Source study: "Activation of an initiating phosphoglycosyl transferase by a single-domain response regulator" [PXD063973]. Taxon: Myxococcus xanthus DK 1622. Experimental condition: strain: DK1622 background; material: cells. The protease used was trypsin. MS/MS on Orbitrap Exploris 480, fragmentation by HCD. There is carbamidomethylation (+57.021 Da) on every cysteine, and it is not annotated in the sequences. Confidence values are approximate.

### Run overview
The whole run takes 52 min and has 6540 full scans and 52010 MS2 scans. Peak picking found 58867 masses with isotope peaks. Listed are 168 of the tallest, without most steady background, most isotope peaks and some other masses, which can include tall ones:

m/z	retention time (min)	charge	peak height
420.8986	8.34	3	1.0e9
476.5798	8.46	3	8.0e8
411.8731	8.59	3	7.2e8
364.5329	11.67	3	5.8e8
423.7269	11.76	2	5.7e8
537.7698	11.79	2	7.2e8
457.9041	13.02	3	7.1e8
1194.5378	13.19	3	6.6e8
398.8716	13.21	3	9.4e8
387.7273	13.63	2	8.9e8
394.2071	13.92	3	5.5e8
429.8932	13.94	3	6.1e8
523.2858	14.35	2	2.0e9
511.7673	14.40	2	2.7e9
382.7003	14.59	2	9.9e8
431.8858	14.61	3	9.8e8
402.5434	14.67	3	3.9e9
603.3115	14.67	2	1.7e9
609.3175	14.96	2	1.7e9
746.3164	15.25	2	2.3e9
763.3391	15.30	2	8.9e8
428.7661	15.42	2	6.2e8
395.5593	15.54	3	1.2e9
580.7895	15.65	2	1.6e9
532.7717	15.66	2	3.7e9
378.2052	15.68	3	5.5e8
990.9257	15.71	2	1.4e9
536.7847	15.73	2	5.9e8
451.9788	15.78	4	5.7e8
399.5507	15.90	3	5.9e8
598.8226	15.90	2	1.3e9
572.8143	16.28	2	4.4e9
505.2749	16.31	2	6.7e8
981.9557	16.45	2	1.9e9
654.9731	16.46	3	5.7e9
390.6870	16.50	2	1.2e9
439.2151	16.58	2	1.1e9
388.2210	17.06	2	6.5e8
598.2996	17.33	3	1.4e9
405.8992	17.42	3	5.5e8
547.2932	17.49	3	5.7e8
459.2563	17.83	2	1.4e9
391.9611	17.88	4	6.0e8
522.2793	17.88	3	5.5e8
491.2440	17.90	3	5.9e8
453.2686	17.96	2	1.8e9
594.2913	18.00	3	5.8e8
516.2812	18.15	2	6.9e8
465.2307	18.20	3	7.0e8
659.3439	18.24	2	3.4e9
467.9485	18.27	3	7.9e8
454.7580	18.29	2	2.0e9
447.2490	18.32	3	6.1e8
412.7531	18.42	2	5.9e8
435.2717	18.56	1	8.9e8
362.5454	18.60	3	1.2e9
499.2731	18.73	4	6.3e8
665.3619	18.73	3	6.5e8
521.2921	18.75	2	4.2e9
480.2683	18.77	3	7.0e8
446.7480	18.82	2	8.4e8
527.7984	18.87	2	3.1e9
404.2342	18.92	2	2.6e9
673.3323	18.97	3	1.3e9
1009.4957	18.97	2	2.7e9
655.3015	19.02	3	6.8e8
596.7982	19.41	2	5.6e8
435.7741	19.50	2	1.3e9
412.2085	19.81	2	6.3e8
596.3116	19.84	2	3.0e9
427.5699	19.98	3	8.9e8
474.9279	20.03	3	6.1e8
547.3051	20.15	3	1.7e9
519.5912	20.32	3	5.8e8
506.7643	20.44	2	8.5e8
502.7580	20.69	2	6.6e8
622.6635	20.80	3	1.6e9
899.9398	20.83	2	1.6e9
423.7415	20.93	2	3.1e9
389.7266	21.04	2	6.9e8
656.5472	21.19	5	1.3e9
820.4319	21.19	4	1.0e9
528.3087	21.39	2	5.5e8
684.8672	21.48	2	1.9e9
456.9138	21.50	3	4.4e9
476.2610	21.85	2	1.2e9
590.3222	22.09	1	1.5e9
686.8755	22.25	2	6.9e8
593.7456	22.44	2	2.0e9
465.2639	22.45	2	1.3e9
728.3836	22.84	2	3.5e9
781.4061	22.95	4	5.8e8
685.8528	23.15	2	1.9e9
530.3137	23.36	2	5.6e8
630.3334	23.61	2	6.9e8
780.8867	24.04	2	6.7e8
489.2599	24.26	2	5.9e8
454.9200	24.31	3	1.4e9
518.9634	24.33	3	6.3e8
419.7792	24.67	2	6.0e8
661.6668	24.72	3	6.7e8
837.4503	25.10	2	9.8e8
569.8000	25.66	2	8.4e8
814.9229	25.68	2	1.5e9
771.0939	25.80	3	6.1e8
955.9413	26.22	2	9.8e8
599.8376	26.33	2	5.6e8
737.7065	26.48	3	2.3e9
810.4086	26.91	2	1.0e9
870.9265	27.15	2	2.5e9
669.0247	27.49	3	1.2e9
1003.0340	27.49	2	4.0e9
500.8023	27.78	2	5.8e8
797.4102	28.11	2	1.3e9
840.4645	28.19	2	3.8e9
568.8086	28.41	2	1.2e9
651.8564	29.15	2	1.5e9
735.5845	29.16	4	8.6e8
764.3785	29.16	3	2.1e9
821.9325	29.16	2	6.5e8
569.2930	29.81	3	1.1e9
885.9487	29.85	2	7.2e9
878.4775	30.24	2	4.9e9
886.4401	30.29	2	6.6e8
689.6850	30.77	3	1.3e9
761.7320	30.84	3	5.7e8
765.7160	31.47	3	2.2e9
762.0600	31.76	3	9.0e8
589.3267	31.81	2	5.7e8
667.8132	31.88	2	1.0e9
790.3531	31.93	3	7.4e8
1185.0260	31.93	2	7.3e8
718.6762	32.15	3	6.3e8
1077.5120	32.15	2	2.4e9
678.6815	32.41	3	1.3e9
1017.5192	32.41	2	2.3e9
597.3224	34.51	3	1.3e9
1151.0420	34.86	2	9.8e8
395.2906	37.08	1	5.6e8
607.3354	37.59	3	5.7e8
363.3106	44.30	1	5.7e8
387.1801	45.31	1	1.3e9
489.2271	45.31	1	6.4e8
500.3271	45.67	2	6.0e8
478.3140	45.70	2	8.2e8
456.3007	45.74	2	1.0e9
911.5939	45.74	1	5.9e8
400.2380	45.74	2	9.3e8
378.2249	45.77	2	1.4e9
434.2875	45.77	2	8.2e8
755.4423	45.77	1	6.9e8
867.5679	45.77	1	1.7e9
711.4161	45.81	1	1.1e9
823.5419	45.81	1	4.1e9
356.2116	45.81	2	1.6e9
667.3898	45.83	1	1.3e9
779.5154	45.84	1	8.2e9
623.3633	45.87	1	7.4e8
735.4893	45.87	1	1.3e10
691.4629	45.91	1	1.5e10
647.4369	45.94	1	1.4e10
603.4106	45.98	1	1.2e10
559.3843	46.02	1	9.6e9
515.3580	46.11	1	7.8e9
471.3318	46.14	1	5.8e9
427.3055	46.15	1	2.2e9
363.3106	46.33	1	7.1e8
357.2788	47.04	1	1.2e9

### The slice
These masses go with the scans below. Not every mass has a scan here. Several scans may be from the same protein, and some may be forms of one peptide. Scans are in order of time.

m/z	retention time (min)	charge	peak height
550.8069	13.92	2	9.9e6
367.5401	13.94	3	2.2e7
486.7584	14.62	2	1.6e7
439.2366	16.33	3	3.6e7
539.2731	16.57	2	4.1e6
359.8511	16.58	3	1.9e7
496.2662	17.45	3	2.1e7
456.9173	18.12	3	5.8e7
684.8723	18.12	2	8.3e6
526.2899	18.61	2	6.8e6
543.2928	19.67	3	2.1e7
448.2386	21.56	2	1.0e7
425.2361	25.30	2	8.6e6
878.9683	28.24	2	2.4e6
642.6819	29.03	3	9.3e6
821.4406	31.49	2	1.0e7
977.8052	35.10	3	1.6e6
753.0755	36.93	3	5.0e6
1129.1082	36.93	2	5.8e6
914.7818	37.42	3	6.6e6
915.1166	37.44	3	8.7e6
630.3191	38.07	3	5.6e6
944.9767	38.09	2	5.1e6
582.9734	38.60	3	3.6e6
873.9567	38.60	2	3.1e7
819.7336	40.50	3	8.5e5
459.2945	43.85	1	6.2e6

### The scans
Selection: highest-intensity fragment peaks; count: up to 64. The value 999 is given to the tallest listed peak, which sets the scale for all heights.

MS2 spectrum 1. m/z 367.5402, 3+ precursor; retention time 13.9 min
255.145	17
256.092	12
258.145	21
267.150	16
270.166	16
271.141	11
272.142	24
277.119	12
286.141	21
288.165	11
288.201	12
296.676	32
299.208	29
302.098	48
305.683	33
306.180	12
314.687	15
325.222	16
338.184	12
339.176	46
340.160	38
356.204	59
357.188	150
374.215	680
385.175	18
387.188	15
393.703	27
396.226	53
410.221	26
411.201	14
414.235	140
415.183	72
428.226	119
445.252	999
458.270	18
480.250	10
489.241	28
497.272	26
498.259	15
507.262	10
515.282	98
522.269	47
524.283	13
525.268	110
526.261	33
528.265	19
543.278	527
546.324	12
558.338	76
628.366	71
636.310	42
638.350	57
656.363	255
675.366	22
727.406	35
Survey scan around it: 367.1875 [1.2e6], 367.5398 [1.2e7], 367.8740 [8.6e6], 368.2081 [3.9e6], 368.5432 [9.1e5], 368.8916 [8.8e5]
What each peak is: {"y3": 374.215, "y4": 445.252, "y5": 558.338, "b3": 299.208, "b4": 414.235, "b5": 543.278, "b5++": 272.142, "b6": 656.363, "b7": 727.406, "y3-H2O": 356.204, "y3-NH3": 357.188, "b4-H2O": 396.226, "b5-H2O": 525.268, "b6-H2O": 638.350, "a5": 515.282, "a6": 628.366, "internal AQA": 271.141, "internal LGD": 286.141, "internal GDE": 302.098, "internal LGDE": 415.183}
Shortlist: {"KLGDELAQAR": "99%"}
Source protein: FKBP-type peptidyl-prolyl isomerase, trigger factor family (MXAN_1178, Q1DD35)

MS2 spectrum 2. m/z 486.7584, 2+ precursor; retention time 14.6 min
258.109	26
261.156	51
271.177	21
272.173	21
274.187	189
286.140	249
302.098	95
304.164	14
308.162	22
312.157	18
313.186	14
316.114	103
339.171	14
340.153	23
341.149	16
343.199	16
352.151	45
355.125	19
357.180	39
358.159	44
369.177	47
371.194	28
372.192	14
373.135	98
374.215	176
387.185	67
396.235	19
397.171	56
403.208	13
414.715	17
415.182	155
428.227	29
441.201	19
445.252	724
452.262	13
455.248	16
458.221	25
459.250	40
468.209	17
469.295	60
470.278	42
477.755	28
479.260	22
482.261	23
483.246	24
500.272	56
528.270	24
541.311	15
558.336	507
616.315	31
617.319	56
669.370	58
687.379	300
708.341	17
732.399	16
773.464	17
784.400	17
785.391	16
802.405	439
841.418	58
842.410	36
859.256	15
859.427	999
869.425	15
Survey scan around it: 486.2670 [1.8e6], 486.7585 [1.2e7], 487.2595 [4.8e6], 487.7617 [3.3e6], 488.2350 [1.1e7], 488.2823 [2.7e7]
Compared with scan 1, this peptide measures about 128.10 Da lighter. Shared peaks include scan 1's y3, y4 and y5. Shifted by that mass: scan 1's b4 to 286.140 (b3 here), b5 to 415.182 (b4 here), b6 to 528.270 (b5 here).
What each peak is: {"y3": 374.215, "y4": 445.252, "y5": 558.336, "y6": 687.379, "y7": 802.405, "y8": 859.427, "b3": 286.140, "b4": 415.182, "b5": 528.270, "y4-NH3": 428.227, "y5-NH3": 541.311, "y6-H2O": 669.370, "y7-H2O": 784.400, "y8-H2O": 841.418, "b4-H2O": 397.171, "a4": 387.185, "a5": 500.272, "precursor-H2O++": 477.755, "internal GDE": 302.098, "internal LAQ": 313.186, "internal DEL-H2O": 340.153, "internal DEL": 358.159}
Shortlist: {"LGDELAQAR": "99%"}
Source protein: FKBP-type peptidyl-prolyl isomerase, trigger factor family (MXAN_1178, Q1DD35)

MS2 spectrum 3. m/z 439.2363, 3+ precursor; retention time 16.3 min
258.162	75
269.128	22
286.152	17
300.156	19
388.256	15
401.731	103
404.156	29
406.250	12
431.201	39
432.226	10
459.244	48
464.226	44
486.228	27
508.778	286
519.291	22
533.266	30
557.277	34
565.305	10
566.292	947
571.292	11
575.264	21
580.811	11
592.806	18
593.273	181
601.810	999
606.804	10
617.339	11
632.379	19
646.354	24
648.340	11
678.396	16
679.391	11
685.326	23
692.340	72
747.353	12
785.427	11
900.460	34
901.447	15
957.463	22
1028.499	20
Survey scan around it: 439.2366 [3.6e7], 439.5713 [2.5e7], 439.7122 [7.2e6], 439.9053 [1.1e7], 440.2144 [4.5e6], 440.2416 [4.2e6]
What each peak is: {"y4": 533.266, "y5": 646.354, "y6++": 401.731, "y7++": 459.244, "y8++": 508.778, "y9++": 566.292, "y10++": 601.810, "b3": 300.156, "b10++": 571.292, "y2-H2O": 286.152, "y6-NH3": 785.427, "y7-NH3": 900.460, "y10-H2O++": 592.806}
Shortlist: {"LADVDRLTQER": "99%"}
Source protein: FKBP-type peptidyl-prolyl isomerase, trigger factor family (MXAN_1178, Q1DD35)
Likely interfering peptide: ERAEAQLMLQK (3+, m/z 439.57): y3 388.256, b4 486.228, y5 632.379, b6 685.326

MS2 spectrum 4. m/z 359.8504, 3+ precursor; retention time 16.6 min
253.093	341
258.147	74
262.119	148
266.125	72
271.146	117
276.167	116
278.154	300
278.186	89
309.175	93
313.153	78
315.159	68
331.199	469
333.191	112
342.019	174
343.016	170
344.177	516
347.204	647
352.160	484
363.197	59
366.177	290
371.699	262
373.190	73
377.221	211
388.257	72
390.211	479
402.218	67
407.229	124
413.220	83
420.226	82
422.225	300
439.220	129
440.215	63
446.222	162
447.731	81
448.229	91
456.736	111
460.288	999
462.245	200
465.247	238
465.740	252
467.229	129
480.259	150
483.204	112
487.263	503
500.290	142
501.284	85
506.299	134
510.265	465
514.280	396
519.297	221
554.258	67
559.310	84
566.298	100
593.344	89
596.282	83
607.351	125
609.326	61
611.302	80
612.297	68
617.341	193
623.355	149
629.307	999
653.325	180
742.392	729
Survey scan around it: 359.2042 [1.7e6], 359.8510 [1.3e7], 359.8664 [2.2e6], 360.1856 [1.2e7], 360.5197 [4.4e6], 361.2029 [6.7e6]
What each peak is: {"y2": 278.154, "y3": 377.221, "y4": 514.280, "y5": 629.307, "y5++": 315.159, "y6": 742.392, "y6++": 371.699, "y7++": 422.225, "y8++": 465.740, "y5-H2O": 611.302, "y7-H2O++": 413.220, "y8-H2O++": 456.736, "internal DHV": 352.160, "internal IDH": 366.177, "internal IDHV": 465.247, "internal TIDH": 467.229, "internal DHVM": 483.204}
Shortlist: {"FSTIDHVMK": "99%"}
Source protein: FKBP-type peptidyl-prolyl isomerase, trigger factor family (MXAN_1178, Q1DD35)
Likely interfering peptide: KFGSVLDPSK (3+, m/z 359.87): y3 331.199, b3 333.191, b4 420.226, y4 446.222, b5 519.297, y5 559.310

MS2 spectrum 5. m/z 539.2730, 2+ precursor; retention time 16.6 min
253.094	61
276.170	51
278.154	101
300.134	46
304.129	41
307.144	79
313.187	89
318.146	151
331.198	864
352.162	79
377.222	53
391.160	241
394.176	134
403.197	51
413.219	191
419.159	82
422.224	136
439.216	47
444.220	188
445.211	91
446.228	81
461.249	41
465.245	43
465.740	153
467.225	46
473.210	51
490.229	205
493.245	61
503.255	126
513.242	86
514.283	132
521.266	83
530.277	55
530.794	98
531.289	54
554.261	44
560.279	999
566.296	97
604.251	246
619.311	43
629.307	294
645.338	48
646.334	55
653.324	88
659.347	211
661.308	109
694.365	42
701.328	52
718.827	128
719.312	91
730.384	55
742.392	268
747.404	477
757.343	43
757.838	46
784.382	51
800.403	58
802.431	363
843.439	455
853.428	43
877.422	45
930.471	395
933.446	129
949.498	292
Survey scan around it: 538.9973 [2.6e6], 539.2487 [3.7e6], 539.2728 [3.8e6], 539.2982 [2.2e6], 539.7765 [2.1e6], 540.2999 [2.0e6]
Same neutral mass as scan 4, at another charge and at about the same time. Shared peaks include scan 4's y2, y3, y4, y5, y6, y7++ and y8++.
What each peak is: {"y2": 278.154, "y3": 377.222, "y4": 514.283, "y5": 629.307, "y6": 742.392, "y7": 843.439, "y7++": 422.224, "y8": 930.471, "y8++": 465.740, "b6": 701.328, "b7": 800.403, "y7-H2O++": 413.219, "b3-H2O": 318.146, "internal DHV": 352.162, "internal IDHV": 465.245, "internal TIDH": 467.225}
Shortlist: {"FSTIDHVMK": "99%"}
Source protein: FKBP-type peptidyl-prolyl isomerase, trigger factor family (MXAN_1178, Q1DD35)
Likely interfering peptide: KFGSVLDPSK (2+, m/z 539.30): b2 276.170, y3 331.198, y4 446.228, b7 747.404, y8 802.431, y9 949.498

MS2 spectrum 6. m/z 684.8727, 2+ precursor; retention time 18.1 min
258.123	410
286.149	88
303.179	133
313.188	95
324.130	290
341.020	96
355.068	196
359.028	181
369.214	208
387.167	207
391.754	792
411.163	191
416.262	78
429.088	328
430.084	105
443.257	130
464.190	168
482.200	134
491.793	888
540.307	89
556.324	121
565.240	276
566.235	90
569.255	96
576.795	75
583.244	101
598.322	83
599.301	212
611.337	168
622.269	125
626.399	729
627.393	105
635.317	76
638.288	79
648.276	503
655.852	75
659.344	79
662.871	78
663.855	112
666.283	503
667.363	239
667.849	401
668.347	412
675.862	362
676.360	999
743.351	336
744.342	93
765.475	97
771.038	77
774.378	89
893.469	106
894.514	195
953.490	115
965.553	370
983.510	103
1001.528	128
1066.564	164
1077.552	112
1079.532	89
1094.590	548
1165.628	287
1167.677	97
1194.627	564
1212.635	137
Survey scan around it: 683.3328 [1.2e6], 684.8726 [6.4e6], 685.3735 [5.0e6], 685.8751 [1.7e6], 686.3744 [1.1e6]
What each peak is: {"y2": 303.179, "y3": 416.262, "y5": 626.399, "y6++": 391.754, "y8++": 491.793, "y9++": 556.324, "b2": 258.123, "b3": 387.167, "b6": 743.351, "b8": 953.490, "b9": 1066.564, "b10": 1194.627, "y2-NH3": 286.149, "y6-NH3": 765.475, "y7-NH3": 894.514, "y8-NH3": 965.553, "y9-NH3": 1094.590, "y10-NH3": 1165.628, "precursor-H2O++": 675.862, "precursor-NH3++": 676.360}
Shortlist: {"WAEAERPILQR": "99%"}
Source protein: FKBP-type peptidyl-prolyl isomerase, trigger factor family (MXAN_1178, Q1DD35)

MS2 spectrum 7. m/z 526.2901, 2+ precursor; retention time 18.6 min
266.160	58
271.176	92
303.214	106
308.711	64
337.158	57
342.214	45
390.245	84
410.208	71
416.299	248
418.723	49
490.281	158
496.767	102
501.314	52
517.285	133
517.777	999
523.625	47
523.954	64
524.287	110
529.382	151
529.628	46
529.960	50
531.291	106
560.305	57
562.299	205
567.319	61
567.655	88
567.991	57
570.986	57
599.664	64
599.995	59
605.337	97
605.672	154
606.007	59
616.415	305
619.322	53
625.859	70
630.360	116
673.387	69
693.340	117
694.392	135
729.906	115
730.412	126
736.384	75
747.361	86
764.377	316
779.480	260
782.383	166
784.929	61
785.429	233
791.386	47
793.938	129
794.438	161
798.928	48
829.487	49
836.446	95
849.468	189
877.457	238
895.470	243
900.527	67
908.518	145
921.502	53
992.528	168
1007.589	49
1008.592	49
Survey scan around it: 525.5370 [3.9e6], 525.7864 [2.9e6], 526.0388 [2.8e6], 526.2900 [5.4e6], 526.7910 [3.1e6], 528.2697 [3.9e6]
What each peak is: {"y4": 490.281, "y5": 619.322, "y6": 782.383, "y7": 895.470, "b4": 562.299, "b5": 693.340, "b6": 764.377, "b7": 877.457, "y2-NH3": 271.176, "y3-NH3": 342.214, "a6": 736.384, "a7": 849.468, "precursor-H2O++": 517.285, "precursor-NH3++": 517.777}
Shortlist: {"RLYEMALR": "99%"}
Source protein: FKBP-type peptidyl-prolyl isomerase, trigger factor family (MXAN_1178, Q1DD35)
Likely interfering peptide: GDINIQAHKDVEYSIIKR (4+, m/z 525.54): y2 303.214, y3 416.299, y4 529.382, y5 616.415, y6 779.480, y7 908.518, y8 1007.589

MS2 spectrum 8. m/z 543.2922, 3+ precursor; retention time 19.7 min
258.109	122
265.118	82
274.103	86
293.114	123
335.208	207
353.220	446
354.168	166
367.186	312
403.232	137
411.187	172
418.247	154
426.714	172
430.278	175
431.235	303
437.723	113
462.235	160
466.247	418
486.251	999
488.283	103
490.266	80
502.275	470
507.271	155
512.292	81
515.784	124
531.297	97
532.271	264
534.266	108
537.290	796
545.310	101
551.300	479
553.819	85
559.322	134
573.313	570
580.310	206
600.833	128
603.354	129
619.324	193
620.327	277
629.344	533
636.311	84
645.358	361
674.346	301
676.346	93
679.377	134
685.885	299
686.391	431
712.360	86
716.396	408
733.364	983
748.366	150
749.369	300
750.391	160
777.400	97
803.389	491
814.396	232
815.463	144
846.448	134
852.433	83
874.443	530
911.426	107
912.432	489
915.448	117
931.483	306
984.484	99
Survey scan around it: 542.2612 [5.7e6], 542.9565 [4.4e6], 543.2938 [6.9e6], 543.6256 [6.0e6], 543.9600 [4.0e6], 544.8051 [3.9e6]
What each peak is: {"y4": 430.278, "y5": 559.322, "y6": 674.346, "y7": 803.389, "y8": 931.483, "y8++": 466.247, "y9++": 515.784, "y10++": 551.300, "y11++": 600.833, "y12++": 629.344, "y13++": 685.885, "b2": 258.109, "y9-NH3++": 507.271, "b3-NH3": 354.168, "b4-NH3": 411.187, "b6-H2O": 580.310, "b7-H2O": 679.377, "precursor-H2O+++": 537.290, "y13++ M+1": 686.391}
Shortlist: {"QELGVAVKEDEALAR": "99%"}
Source protein: FKBP-type peptidyl-prolyl isomerase, trigger factor family (MXAN_1178, Q1DD35)
Likely interfering peptide: LKDEEAQVALEVER (3+, m/z 543.62): y3 403.232, y4 532.271, y5 645.358, y6 716.396, b7 814.396, y7 815.463

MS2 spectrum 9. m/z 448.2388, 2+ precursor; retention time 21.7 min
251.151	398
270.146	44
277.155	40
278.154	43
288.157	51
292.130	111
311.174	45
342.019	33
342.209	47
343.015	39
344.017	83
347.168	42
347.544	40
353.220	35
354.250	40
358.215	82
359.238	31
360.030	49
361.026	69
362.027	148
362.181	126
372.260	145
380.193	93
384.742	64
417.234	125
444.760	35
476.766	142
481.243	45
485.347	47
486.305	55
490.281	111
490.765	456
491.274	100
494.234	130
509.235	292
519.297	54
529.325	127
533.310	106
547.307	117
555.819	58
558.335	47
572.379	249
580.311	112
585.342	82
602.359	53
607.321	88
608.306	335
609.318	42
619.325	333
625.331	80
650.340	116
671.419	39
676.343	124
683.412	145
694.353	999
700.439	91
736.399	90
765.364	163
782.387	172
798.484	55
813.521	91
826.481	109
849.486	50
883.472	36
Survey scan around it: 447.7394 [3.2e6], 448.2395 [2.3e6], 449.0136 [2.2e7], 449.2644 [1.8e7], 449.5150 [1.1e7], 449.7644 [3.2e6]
Against scan 7, this peptide measures about 156.10 Da lighter. The peaks in common include that scan's y4, y5 and y6.
What each peak is: {"y3": 359.238, "y4": 490.281, "y5": 619.325, "y6": 782.387, "b2": 277.155, "y6-NH3": 765.364}
Shortlist: {"LYEMALR": "90%"}
Source protein: FKBP-type peptidyl-prolyl isomerase, trigger factor family (MXAN_1178, Q1DD35)
Likely interfering peptide: HLEEVKPFLQSIKPK (4+, m/z 449.01): b2 251.151, y3 372.260, b3 380.193, y4 485.347, b4 509.235, y5 572.379, b5 608.306, y6 700.439, b6 736.399, y7 813.521

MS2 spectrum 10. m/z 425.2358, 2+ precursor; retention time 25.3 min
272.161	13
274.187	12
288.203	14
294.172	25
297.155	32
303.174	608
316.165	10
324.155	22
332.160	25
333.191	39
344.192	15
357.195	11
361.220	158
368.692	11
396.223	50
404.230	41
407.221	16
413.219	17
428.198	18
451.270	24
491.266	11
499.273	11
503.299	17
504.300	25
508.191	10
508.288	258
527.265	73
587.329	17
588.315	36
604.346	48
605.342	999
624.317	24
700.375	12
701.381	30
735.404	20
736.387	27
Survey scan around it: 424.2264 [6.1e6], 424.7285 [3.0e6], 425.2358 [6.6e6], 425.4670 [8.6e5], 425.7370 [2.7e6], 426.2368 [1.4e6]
What each peak is: {"y2": 274.187, "y3": 361.220, "y4": 508.288, "y5": 605.342, "y5++": 303.174, "y6": 736.387, "y6++": 368.692, "y3-NH3": 344.192, "y4-NH3": 491.266, "y5-H2O": 587.329, "y5-NH3": 588.315, "y5-H2O++": 294.172, "internal PFS": 332.160}
Shortlist: {"LMPFSVR": "99%"}
Source protein: FKBP-type peptidyl-prolyl isomerase, trigger factor family (MXAN_1178, Q1DD35)

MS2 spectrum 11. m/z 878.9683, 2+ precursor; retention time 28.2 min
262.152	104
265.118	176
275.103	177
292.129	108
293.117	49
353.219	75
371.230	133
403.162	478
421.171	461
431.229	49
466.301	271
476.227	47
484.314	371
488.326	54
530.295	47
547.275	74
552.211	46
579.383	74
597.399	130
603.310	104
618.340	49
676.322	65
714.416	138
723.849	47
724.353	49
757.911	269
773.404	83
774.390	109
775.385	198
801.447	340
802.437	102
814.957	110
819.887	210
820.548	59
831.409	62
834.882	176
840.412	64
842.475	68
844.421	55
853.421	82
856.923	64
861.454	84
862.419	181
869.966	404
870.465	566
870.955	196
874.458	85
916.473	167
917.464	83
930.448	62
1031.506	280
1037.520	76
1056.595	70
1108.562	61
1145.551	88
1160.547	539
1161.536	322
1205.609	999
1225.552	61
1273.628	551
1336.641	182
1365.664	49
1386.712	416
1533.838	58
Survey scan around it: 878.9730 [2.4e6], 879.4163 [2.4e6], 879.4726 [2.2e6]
What each peak is: {"y2": 262.152, "y4": 488.326, "y6": 714.416, "y7": 801.447, "y8": 916.473, "y9": 1031.506, "y10": 1160.547, "y11": 1273.628, "y12": 1386.712, "y13++": 757.911, "b3": 371.230, "b4": 484.314, "b5": 597.399, "b3-H2O": 353.219, "b4-H2O": 466.301, "b5-H2O": 579.383, "precursor-H2O++": 869.966, "precursor-NH3++": 870.465}
Shortlist: {"ELKLLEDDSPELLSR": "99%"}
Source protein: FKBP-type peptidyl-prolyl isomerase, trigger factor family (MXAN_1178, Q1DD35)

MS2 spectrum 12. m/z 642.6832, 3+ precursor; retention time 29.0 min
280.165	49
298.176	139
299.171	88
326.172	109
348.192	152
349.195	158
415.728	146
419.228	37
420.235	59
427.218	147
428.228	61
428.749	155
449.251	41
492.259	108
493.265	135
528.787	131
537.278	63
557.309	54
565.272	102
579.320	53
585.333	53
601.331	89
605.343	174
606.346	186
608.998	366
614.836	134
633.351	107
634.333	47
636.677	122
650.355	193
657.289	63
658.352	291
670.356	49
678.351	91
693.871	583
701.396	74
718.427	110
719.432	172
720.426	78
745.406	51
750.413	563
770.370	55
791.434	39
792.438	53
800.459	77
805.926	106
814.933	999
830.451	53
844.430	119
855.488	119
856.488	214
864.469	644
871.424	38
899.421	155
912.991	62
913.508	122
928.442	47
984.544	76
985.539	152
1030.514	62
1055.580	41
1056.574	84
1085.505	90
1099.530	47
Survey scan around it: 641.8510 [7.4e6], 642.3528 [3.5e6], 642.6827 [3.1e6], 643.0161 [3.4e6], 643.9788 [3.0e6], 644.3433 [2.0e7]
What each peak is: {"y6": 830.451, "y6++": 415.728, "y9++": 579.320, "y10++": 614.836, "y11++": 650.355, "y12++": 693.871, "y13++": 750.413, "y14++": 814.933, "y15++": 864.469, "y16++": 912.991, "y16+++": 608.998, "b3": 298.176, "b4": 427.218, "y7-NH3": 928.442, "y14-H2O++": 805.926, "b3-H2O": 280.165, "precursor-H2O+++": 636.677, "internal PVE": 326.172}
Shortlist: {"TPVELSAALVDEEIRQR": "99%"}
Source protein: FKBP-type peptidyl-prolyl isomerase, trigger factor family (MXAN_1178, Q1DD35)
Likely interfering peptide: GRGEGEAIEWWGPELSR (3+, m/z 643.64): y5 601.331, y6 658.352, y7 844.430, b9 899.421, y8 1030.514, b10 1085.505

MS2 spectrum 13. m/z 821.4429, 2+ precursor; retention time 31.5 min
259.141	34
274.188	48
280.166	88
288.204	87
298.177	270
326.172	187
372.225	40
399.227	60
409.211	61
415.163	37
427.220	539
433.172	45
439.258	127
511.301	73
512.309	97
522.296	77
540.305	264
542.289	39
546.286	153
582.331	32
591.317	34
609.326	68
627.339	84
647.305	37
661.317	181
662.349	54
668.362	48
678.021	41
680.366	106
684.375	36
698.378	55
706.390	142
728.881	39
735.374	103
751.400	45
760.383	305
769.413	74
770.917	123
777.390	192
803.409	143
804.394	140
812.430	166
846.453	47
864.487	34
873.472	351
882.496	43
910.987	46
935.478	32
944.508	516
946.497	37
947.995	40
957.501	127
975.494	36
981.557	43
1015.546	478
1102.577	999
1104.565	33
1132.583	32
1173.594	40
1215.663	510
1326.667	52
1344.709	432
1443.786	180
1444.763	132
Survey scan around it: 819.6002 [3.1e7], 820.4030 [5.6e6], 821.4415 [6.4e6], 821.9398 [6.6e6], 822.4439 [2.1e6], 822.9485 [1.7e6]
Relative to scan 12, the neutral mass is about 284.16 Da lighter. Shared peaks include scan 12's b3 and b4. Moved by the same mass, divided by the ion's charge: scan 12's y6 to 546.286 (y4 here), y16++ to 770.917 (y14++ here).
What each peak is: {"y2": 288.204, "y4": 546.286, "y5": 661.317, "y6": 760.383, "y7": 873.472, "y8": 944.508, "y9": 1015.546, "y10": 1102.577, "y11": 1215.663, "y12": 1344.709, "y13": 1443.786, "y14++": 770.917, "b3": 298.177, "b4": 427.220, "b5": 540.305, "b6": 627.339, "b7": 698.378, "b8": 769.413, "b9": 882.496, "b10": 981.557, "b3-H2O": 280.166, "b4-H2O": 409.211, "b5-H2O": 522.296, "b6-H2O": 609.326, "b7-H2O": 680.366, "b8-H2O": 751.400, "b9-H2O": 864.487, "a4": 399.227, "a5": 512.309, "precursor-H2O++": 812.430, "internal PVE": 326.172, "internal PVEL": 439.258}
Shortlist: {"TPVELSAALVDEEIR": "90%"}
Source protein: FKBP-type peptidyl-prolyl isomerase, trigger factor family (MXAN_1178, Q1DD35)

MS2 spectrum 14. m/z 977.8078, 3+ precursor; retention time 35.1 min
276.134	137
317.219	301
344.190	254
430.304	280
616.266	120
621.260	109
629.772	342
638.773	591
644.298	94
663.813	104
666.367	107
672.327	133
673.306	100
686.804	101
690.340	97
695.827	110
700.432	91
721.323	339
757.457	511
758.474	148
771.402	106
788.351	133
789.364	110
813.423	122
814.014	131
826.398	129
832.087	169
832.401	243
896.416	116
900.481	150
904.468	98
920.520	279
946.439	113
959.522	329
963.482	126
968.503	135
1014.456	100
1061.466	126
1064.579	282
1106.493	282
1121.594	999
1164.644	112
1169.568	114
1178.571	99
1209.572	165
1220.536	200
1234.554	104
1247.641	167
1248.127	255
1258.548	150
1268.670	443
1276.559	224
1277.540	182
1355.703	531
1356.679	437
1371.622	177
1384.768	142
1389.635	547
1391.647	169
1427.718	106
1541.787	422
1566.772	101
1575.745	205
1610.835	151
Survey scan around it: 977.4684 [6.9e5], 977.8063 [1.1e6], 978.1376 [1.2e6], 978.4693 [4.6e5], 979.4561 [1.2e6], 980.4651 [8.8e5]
What each peak is: -
Shortlist: none found

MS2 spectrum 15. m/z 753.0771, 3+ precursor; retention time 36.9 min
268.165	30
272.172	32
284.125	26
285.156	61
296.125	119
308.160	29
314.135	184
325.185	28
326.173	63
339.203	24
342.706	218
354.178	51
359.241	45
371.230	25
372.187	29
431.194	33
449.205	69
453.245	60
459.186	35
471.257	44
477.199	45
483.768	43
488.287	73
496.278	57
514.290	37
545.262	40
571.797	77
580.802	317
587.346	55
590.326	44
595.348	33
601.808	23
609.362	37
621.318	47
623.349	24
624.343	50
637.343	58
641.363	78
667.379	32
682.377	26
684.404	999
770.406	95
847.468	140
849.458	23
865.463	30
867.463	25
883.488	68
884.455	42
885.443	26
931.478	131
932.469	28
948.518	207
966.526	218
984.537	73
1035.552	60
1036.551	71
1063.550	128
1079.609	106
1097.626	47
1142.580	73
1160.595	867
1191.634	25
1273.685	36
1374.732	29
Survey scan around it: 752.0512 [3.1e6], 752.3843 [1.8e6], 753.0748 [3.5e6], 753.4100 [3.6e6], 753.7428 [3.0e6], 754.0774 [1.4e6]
What each peak is: {"y3": 359.241, "y4": 488.287, "y5": 587.346, "y6": 684.404, "y6++": 342.706, "y7": 847.468, "y8": 948.518, "y9": 1063.550, "y10": 1160.595, "y10++": 580.802, "y11": 1273.685, "y11++": 637.343, "y12": 1374.732, "b3": 285.156, "b4": 372.187, "b5": 471.257, "b7": 641.363, "b8": 770.406, "b9": 883.488, "b10": 984.537, "b11": 1097.626, "y6-NH3": 667.379, "y10-H2O": 1142.580, "y10-H2O++": 571.797, "b4-H2O": 354.178, "b5-H2O": 453.245, "b7-H2O": 623.349, "b7-NH3": 624.343, "b10-H2O": 966.526, "b11-H2O": 1079.609, "internal PDT-H2O": 296.125, "internal PDT": 314.135, "internal LPD": 326.173, "internal PDTY": 477.199}
Shortlist: {"VGQSVGIELTLPDTYPVEALR": "99%"}
Source protein: FKBP-type peptidyl-prolyl isomerase, trigger factor family (MXAN_1178, Q1DD35)

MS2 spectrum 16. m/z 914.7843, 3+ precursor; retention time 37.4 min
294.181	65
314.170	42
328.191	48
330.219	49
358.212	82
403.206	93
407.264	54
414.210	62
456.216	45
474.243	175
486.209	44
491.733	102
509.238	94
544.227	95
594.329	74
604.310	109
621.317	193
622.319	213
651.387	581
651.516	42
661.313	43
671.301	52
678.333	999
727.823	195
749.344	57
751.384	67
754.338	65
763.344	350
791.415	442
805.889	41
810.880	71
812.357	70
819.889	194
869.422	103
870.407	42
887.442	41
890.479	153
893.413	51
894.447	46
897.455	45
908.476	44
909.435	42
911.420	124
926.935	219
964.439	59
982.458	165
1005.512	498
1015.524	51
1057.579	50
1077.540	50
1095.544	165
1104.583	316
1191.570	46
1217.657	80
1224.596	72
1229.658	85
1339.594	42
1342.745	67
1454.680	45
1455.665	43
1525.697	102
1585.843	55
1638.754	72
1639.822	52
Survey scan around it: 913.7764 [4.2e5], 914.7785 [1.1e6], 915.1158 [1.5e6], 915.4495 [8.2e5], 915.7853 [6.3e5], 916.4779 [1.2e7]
What each peak is: {"y3": 403.206, "y4": 474.243, "y5": 621.317, "y6": 678.333, "y7": 791.415, "y8": 890.479, "y9": 1005.512, "y10": 1104.583, "y11": 1217.657, "b3": 414.210, "b7": 812.357, "b8": 911.420, "b8++": 456.216, "b9": 982.458, "b9++": 491.733, "b10": 1095.544, "b11": 1224.596, "b12": 1339.594, "b13++": 727.823, "b14": 1525.697, "b14++": 763.344, "b15": 1638.754, "b15++": 819.889, "b16++": 869.422, "b17++": 926.935, "y6-NH3": 661.313, "b8-H2O": 893.413, "b9-H2O": 964.439, "b10-H2O": 1077.540, "b14-H2O++": 754.338, "b15-H2O++": 810.880, "internal ALE": 314.170}
Shortlist: {"ERQPGEDVALEDDALVDVLGFANNR": "99%"}
Source protein: FKBP-type peptidyl-prolyl isomerase, trigger factor family (MXAN_1178, Q1DD35)

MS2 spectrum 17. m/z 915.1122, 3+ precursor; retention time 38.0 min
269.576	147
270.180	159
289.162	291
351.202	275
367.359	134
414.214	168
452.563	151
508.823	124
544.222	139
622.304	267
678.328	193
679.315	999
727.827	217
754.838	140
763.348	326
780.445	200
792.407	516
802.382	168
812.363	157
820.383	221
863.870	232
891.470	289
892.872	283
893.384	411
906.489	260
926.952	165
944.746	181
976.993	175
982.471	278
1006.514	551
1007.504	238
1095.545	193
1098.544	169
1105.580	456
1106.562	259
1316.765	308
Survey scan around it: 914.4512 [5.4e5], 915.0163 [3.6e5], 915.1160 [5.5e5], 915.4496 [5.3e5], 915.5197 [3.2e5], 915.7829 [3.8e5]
Compared with scan 16, this peptide measures about 0.98 Da heavier. Recurring here: scan 16's b3, b7, b9, b10, b13++, b14++ and b17++. Shifted by that mass: scan 16's y5 to 622.304, y6 to 679.315, y7 to 792.407, y8 to 891.470, y9 to 1006.514.
What each peak is: {"y2": 289.162, "y5": 622.304, "y6": 679.315, "y7": 792.407, "y8": 891.470, "y9": 1006.514, "y10": 1105.580, "b3": 414.214, "b7": 812.363, "b9": 982.471, "b10": 1095.545, "b13++": 727.827, "b14++": 763.348, "b17++": 926.952, "b14-NH3++": 754.838}
Shortlist: {"ERQPGEDVALEDDALVDVLGFAN[Deamidated]NR": "80%", "ERQPGEDVALEDDALVDVLGFANN[Deamidated]R": "15%"}
The site of the modification is ambiguous.
Source protein: FKBP-type peptidyl-prolyl isomerase, trigger factor family (MXAN_1178, Q1DD35)

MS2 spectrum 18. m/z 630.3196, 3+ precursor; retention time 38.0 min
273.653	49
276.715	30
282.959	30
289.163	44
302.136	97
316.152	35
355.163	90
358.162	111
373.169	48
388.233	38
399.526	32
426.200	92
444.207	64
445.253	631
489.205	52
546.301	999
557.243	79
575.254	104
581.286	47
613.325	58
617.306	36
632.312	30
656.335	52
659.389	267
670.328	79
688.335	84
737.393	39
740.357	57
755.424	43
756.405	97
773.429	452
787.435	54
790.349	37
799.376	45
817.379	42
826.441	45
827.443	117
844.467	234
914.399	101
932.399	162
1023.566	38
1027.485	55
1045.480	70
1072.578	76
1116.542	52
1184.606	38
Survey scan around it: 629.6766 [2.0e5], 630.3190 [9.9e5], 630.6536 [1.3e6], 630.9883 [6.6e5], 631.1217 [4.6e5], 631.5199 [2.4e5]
What each peak is: {"y2": 289.163, "y3": 388.233, "y4": 445.253, "y5": 546.301, "y5++": 273.653, "y6": 659.389, "y7": 773.429, "y8": 844.467, "y10": 1072.578, "b4": 373.169, "b5": 444.207, "b6": 575.254, "b7": 688.335, "b8": 817.379, "b9": 932.399, "b10": 1045.480, "b11": 1116.542, "y7-H2O": 755.424, "y7-NH3": 756.405, "y8-H2O": 826.441, "y8-NH3": 827.443, "y11-NH3": 1184.606, "b4-H2O": 355.163, "b5-H2O": 426.200, "b6-H2O": 557.243, "b7-H2O": 670.328, "b8-H2O": 799.376, "b9-H2O": 914.399, "b10-H2O": 1027.485, "internal ATE": 302.136, "internal LED": 358.162, "internal MLED": 489.205}
Shortlist: {"AATEAMLEDLANLTGVNR": "99%"}
Source protein: FKBP-type peptidyl-prolyl isomerase, trigger factor family (MXAN_1178, Q1DD35)

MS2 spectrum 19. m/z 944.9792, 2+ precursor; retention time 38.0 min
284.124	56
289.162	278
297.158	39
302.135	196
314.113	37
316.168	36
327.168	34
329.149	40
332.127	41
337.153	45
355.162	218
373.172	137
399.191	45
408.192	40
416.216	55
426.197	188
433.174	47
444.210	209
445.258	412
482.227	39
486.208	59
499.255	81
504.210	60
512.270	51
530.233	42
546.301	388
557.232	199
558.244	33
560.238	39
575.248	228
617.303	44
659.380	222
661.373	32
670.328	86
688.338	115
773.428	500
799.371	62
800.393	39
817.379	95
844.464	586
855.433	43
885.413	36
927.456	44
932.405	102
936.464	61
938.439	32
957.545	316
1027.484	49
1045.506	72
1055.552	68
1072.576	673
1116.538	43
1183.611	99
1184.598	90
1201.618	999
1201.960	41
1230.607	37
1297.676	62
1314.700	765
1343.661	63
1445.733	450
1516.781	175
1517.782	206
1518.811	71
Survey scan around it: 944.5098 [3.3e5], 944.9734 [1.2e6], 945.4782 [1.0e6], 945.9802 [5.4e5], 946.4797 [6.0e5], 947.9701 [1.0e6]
The same neutral mass as scan 18, at another charge and at about the same time. The peaks in common include scan 18's b11, y2, y4, y5, y6, y7, y8 and y10.
What each peak is: {"y2": 289.162, "y4": 445.258, "y5": 546.301, "y6": 659.380, "y7": 773.428, "y8": 844.464, "y9": 957.545, "y10": 1072.576, "y11": 1201.618, "y12": 1314.700, "y13": 1445.733, "y14": 1516.781, "b4": 373.172, "b5": 444.210, "b6": 575.248, "b7": 688.338, "b8": 817.379, "b9": 932.405, "b11": 1116.538, "b13": 1343.661, "y10-NH3": 1055.552, "y11-H2O": 1183.611, "y11-NH3": 1184.598, "y12-NH3": 1297.676, "b4-H2O": 355.162, "b5-H2O": 426.197, "b6-H2O": 557.232, "b7-H2O": 670.328, "b8-H2O": 799.371, "b10-H2O": 1027.484, "a5": 416.216, "precursor-NH3++": 936.464, "internal ATE-H2O": 284.124, "internal ATE": 302.135, "internal AML": 316.168, "internal EAM": 332.127, "internal TEAM": 433.174, "y14 M+1": 1517.782}
Shortlist: {"AATEAMLEDLANLTGVNR": "99%"}
Source protein: FKBP-type peptidyl-prolyl isomerase, trigger factor family (MXAN_1178, Q1DD35)

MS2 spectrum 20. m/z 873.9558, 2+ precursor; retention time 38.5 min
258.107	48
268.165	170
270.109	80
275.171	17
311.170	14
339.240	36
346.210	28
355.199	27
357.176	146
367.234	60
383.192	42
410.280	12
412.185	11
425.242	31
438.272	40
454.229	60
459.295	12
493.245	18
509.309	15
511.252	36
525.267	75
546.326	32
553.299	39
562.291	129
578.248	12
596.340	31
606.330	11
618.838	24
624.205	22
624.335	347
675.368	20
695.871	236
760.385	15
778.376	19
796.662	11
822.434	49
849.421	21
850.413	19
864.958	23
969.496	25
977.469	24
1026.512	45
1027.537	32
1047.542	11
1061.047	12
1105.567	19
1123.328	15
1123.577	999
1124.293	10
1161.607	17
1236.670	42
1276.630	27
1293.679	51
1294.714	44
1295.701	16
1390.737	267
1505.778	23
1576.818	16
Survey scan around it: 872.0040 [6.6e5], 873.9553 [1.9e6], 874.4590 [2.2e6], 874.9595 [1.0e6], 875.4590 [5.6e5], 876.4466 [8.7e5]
What each peak is: {"y3": 275.171, "y4": 346.210, "y5": 459.295, "y6": 546.326, "y7": 675.368, "y8": 822.434, "y9": 969.496, "y10": 1026.512, "y11": 1123.577, "y11++": 562.291, "y12": 1236.670, "y12++": 618.838, "y13": 1293.679, "y14": 1390.737, "y14++": 695.871, "y15": 1505.778, "y16": 1576.818, "b4": 357.176, "b5": 454.229, "b6": 511.252, "b7": 624.335, "y11-H2O": 1105.567, "b6-H2O": 493.245, "b7-H2O": 606.330, "b9-H2O": 760.385, "a7": 596.340, "precursor-H2O++": 864.958, "internal AAD": 258.107, "internal PGL": 268.165, "internal DPG": 270.109, "internal DPGL": 383.192}
Shortlist: {"VAADPGLPGFFESLAGAK": "99%"}
Source protein: FKBP-type peptidyl-prolyl isomerase, trigger factor family (MXAN_1178, Q1DD35)

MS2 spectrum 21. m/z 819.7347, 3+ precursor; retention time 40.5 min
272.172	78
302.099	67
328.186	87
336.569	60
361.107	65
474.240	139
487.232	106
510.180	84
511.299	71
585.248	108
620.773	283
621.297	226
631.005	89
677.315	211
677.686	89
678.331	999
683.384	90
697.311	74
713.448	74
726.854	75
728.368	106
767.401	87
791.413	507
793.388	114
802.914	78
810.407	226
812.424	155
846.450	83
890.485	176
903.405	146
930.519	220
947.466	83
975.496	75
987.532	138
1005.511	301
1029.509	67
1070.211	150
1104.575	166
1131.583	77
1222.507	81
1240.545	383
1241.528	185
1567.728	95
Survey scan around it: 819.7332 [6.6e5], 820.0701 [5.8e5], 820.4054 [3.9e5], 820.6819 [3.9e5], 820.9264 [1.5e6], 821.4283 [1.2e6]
Relative to scan 16, this peptide measures about 285.15 Da lighter. Shared peaks include that scan's y4, y6, y7, y8, y9 and y10. Shifted by that mass: that scan's b9 to 697.311 (b7 here), b10 to 810.407 (b8 here), b14 to 1240.545 (b12 here).
What each peak is: {"y4": 474.240, "y6": 678.331, "y7": 791.413, "y8": 890.485, "y9": 1005.511, "y10": 1104.575, "b7": 697.311, "b8": 810.407, "b12": 1240.545, "b15": 1567.728, "b5-NH3": 510.180, "b8-NH3": 793.388, "b12-H2O": 1222.507, "internal GED": 302.099, "internal LVD": 328.186}
Shortlist: {"QPGEDVALEDDALVDVLGFANNR": "90%"}
Source protein: FKBP-type peptidyl-prolyl isomerase, trigger factor family (MXAN_1178, Q1DD35)
Likely interfering peptide: RGQGPETTIVHHAAPAPVAASVGVEYTAPAAPR (4+, m/z 820.43): y2 272.172, y5 511.299, y7 683.384, y8 846.450, y11 1131.583

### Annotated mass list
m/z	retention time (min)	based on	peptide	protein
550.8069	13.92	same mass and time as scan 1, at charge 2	KLGDELAQAR	FKBP-type peptidyl-prolyl isomerase, trigger factor family (Q1DD35)
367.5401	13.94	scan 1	KLGDELAQAR	FKBP-type peptidyl-prolyl isomerase, trigger factor family (Q1DD35)
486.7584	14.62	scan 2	LGDELAQAR	FKBP-type peptidyl-prolyl isomerase, trigger factor family (Q1DD35)
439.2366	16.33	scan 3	LADVDRLTQER	FKBP-type peptidyl-prolyl isomerase, trigger factor family (Q1DD35)
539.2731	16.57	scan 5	FSTIDHVMK	FKBP-type peptidyl-prolyl isomerase, trigger factor family (Q1DD35)
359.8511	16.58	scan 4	FSTIDHVMK	FKBP-type peptidyl-prolyl isomerase, trigger factor family (Q1DD35)
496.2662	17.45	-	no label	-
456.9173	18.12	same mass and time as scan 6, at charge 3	WAEAERPILQR	FKBP-type peptidyl-prolyl isomerase, trigger factor family (Q1DD35)
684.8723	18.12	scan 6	WAEAERPILQR	FKBP-type peptidyl-prolyl isomerase, trigger factor family (Q1DD35)
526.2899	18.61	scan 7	RLYEMALR	FKBP-type peptidyl-prolyl isomerase, trigger factor family (Q1DD35)
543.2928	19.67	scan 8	QELGVAVKEDEALAR	FKBP-type peptidyl-prolyl isomerase, trigger factor family (Q1DD35)
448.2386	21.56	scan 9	LYEMALR	FKBP-type peptidyl-prolyl isomerase, trigger factor family (Q1DD35)
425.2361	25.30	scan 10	LMPFSVR	FKBP-type peptidyl-prolyl isomerase, trigger factor family (Q1DD35)
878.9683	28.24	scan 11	ELKLLEDDSPELLSR	FKBP-type peptidyl-prolyl isomerase, trigger factor family (Q1DD35)
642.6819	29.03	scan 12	TPVELSAALVDEEIRQR	FKBP-type peptidyl-prolyl isomerase, trigger factor family (Q1DD35)
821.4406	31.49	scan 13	TPVELSAALVDEEIR	FKBP-type peptidyl-prolyl isomerase, trigger factor family (Q1DD35)
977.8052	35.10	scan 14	no label	-
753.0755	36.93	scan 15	VGQSVGIELTLPDTYPVEALR	FKBP-type peptidyl-prolyl isomerase, trigger factor family (Q1DD35)
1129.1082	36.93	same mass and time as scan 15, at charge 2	VGQSVGIELTLPDTYPVEALR	FKBP-type peptidyl-prolyl isomerase, trigger factor family (Q1DD35)
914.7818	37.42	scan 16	ERQPGEDVALEDDALVDVLGFANNR	FKBP-type peptidyl-prolyl isomerase, trigger factor family (Q1DD35)
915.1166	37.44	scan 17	ERQPGEDVALEDDALVDVLGFAN[Deamidated]NR (site uncertain)	FKBP-type peptidyl-prolyl isomerase, trigger factor family (Q1DD35)
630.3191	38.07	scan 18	AATEAMLEDLANLTGVNR	FKBP-type peptidyl-prolyl isomerase, trigger factor family (Q1DD35)
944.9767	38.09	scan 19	AATEAMLEDLANLTGVNR	FKBP-type peptidyl-prolyl isomerase, trigger factor family (Q1DD35)
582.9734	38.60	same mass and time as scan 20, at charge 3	VAADPGLPGFFESLAGAK	FKBP-type peptidyl-prolyl isomerase, trigger factor family (Q1DD35)
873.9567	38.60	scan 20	VAADPGLPGFFESLAGAK	FKBP-type peptidyl-prolyl isomerase, trigger factor family (Q1DD35)
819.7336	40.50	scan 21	QPGEDVALEDDALVDVLGFANNR	FKBP-type peptidyl-prolyl isomerase, trigger factor family (Q1DD35)
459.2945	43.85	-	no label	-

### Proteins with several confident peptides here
- Scans 1, 2, 3, 4, 5, 6, 7, 8, 9, 10, 11, 12, 13, 15, 16, 17, 18, 19, 20 and 21: 17 peptides of FKBP-type peptidyl-prolyl isomerase, trigger factor family (MXAN_1178, Q1DD35). These scans cover residues 130-161, 168-206, 221-235, 247-267, 276-303 and 352-401 of its 410 residues.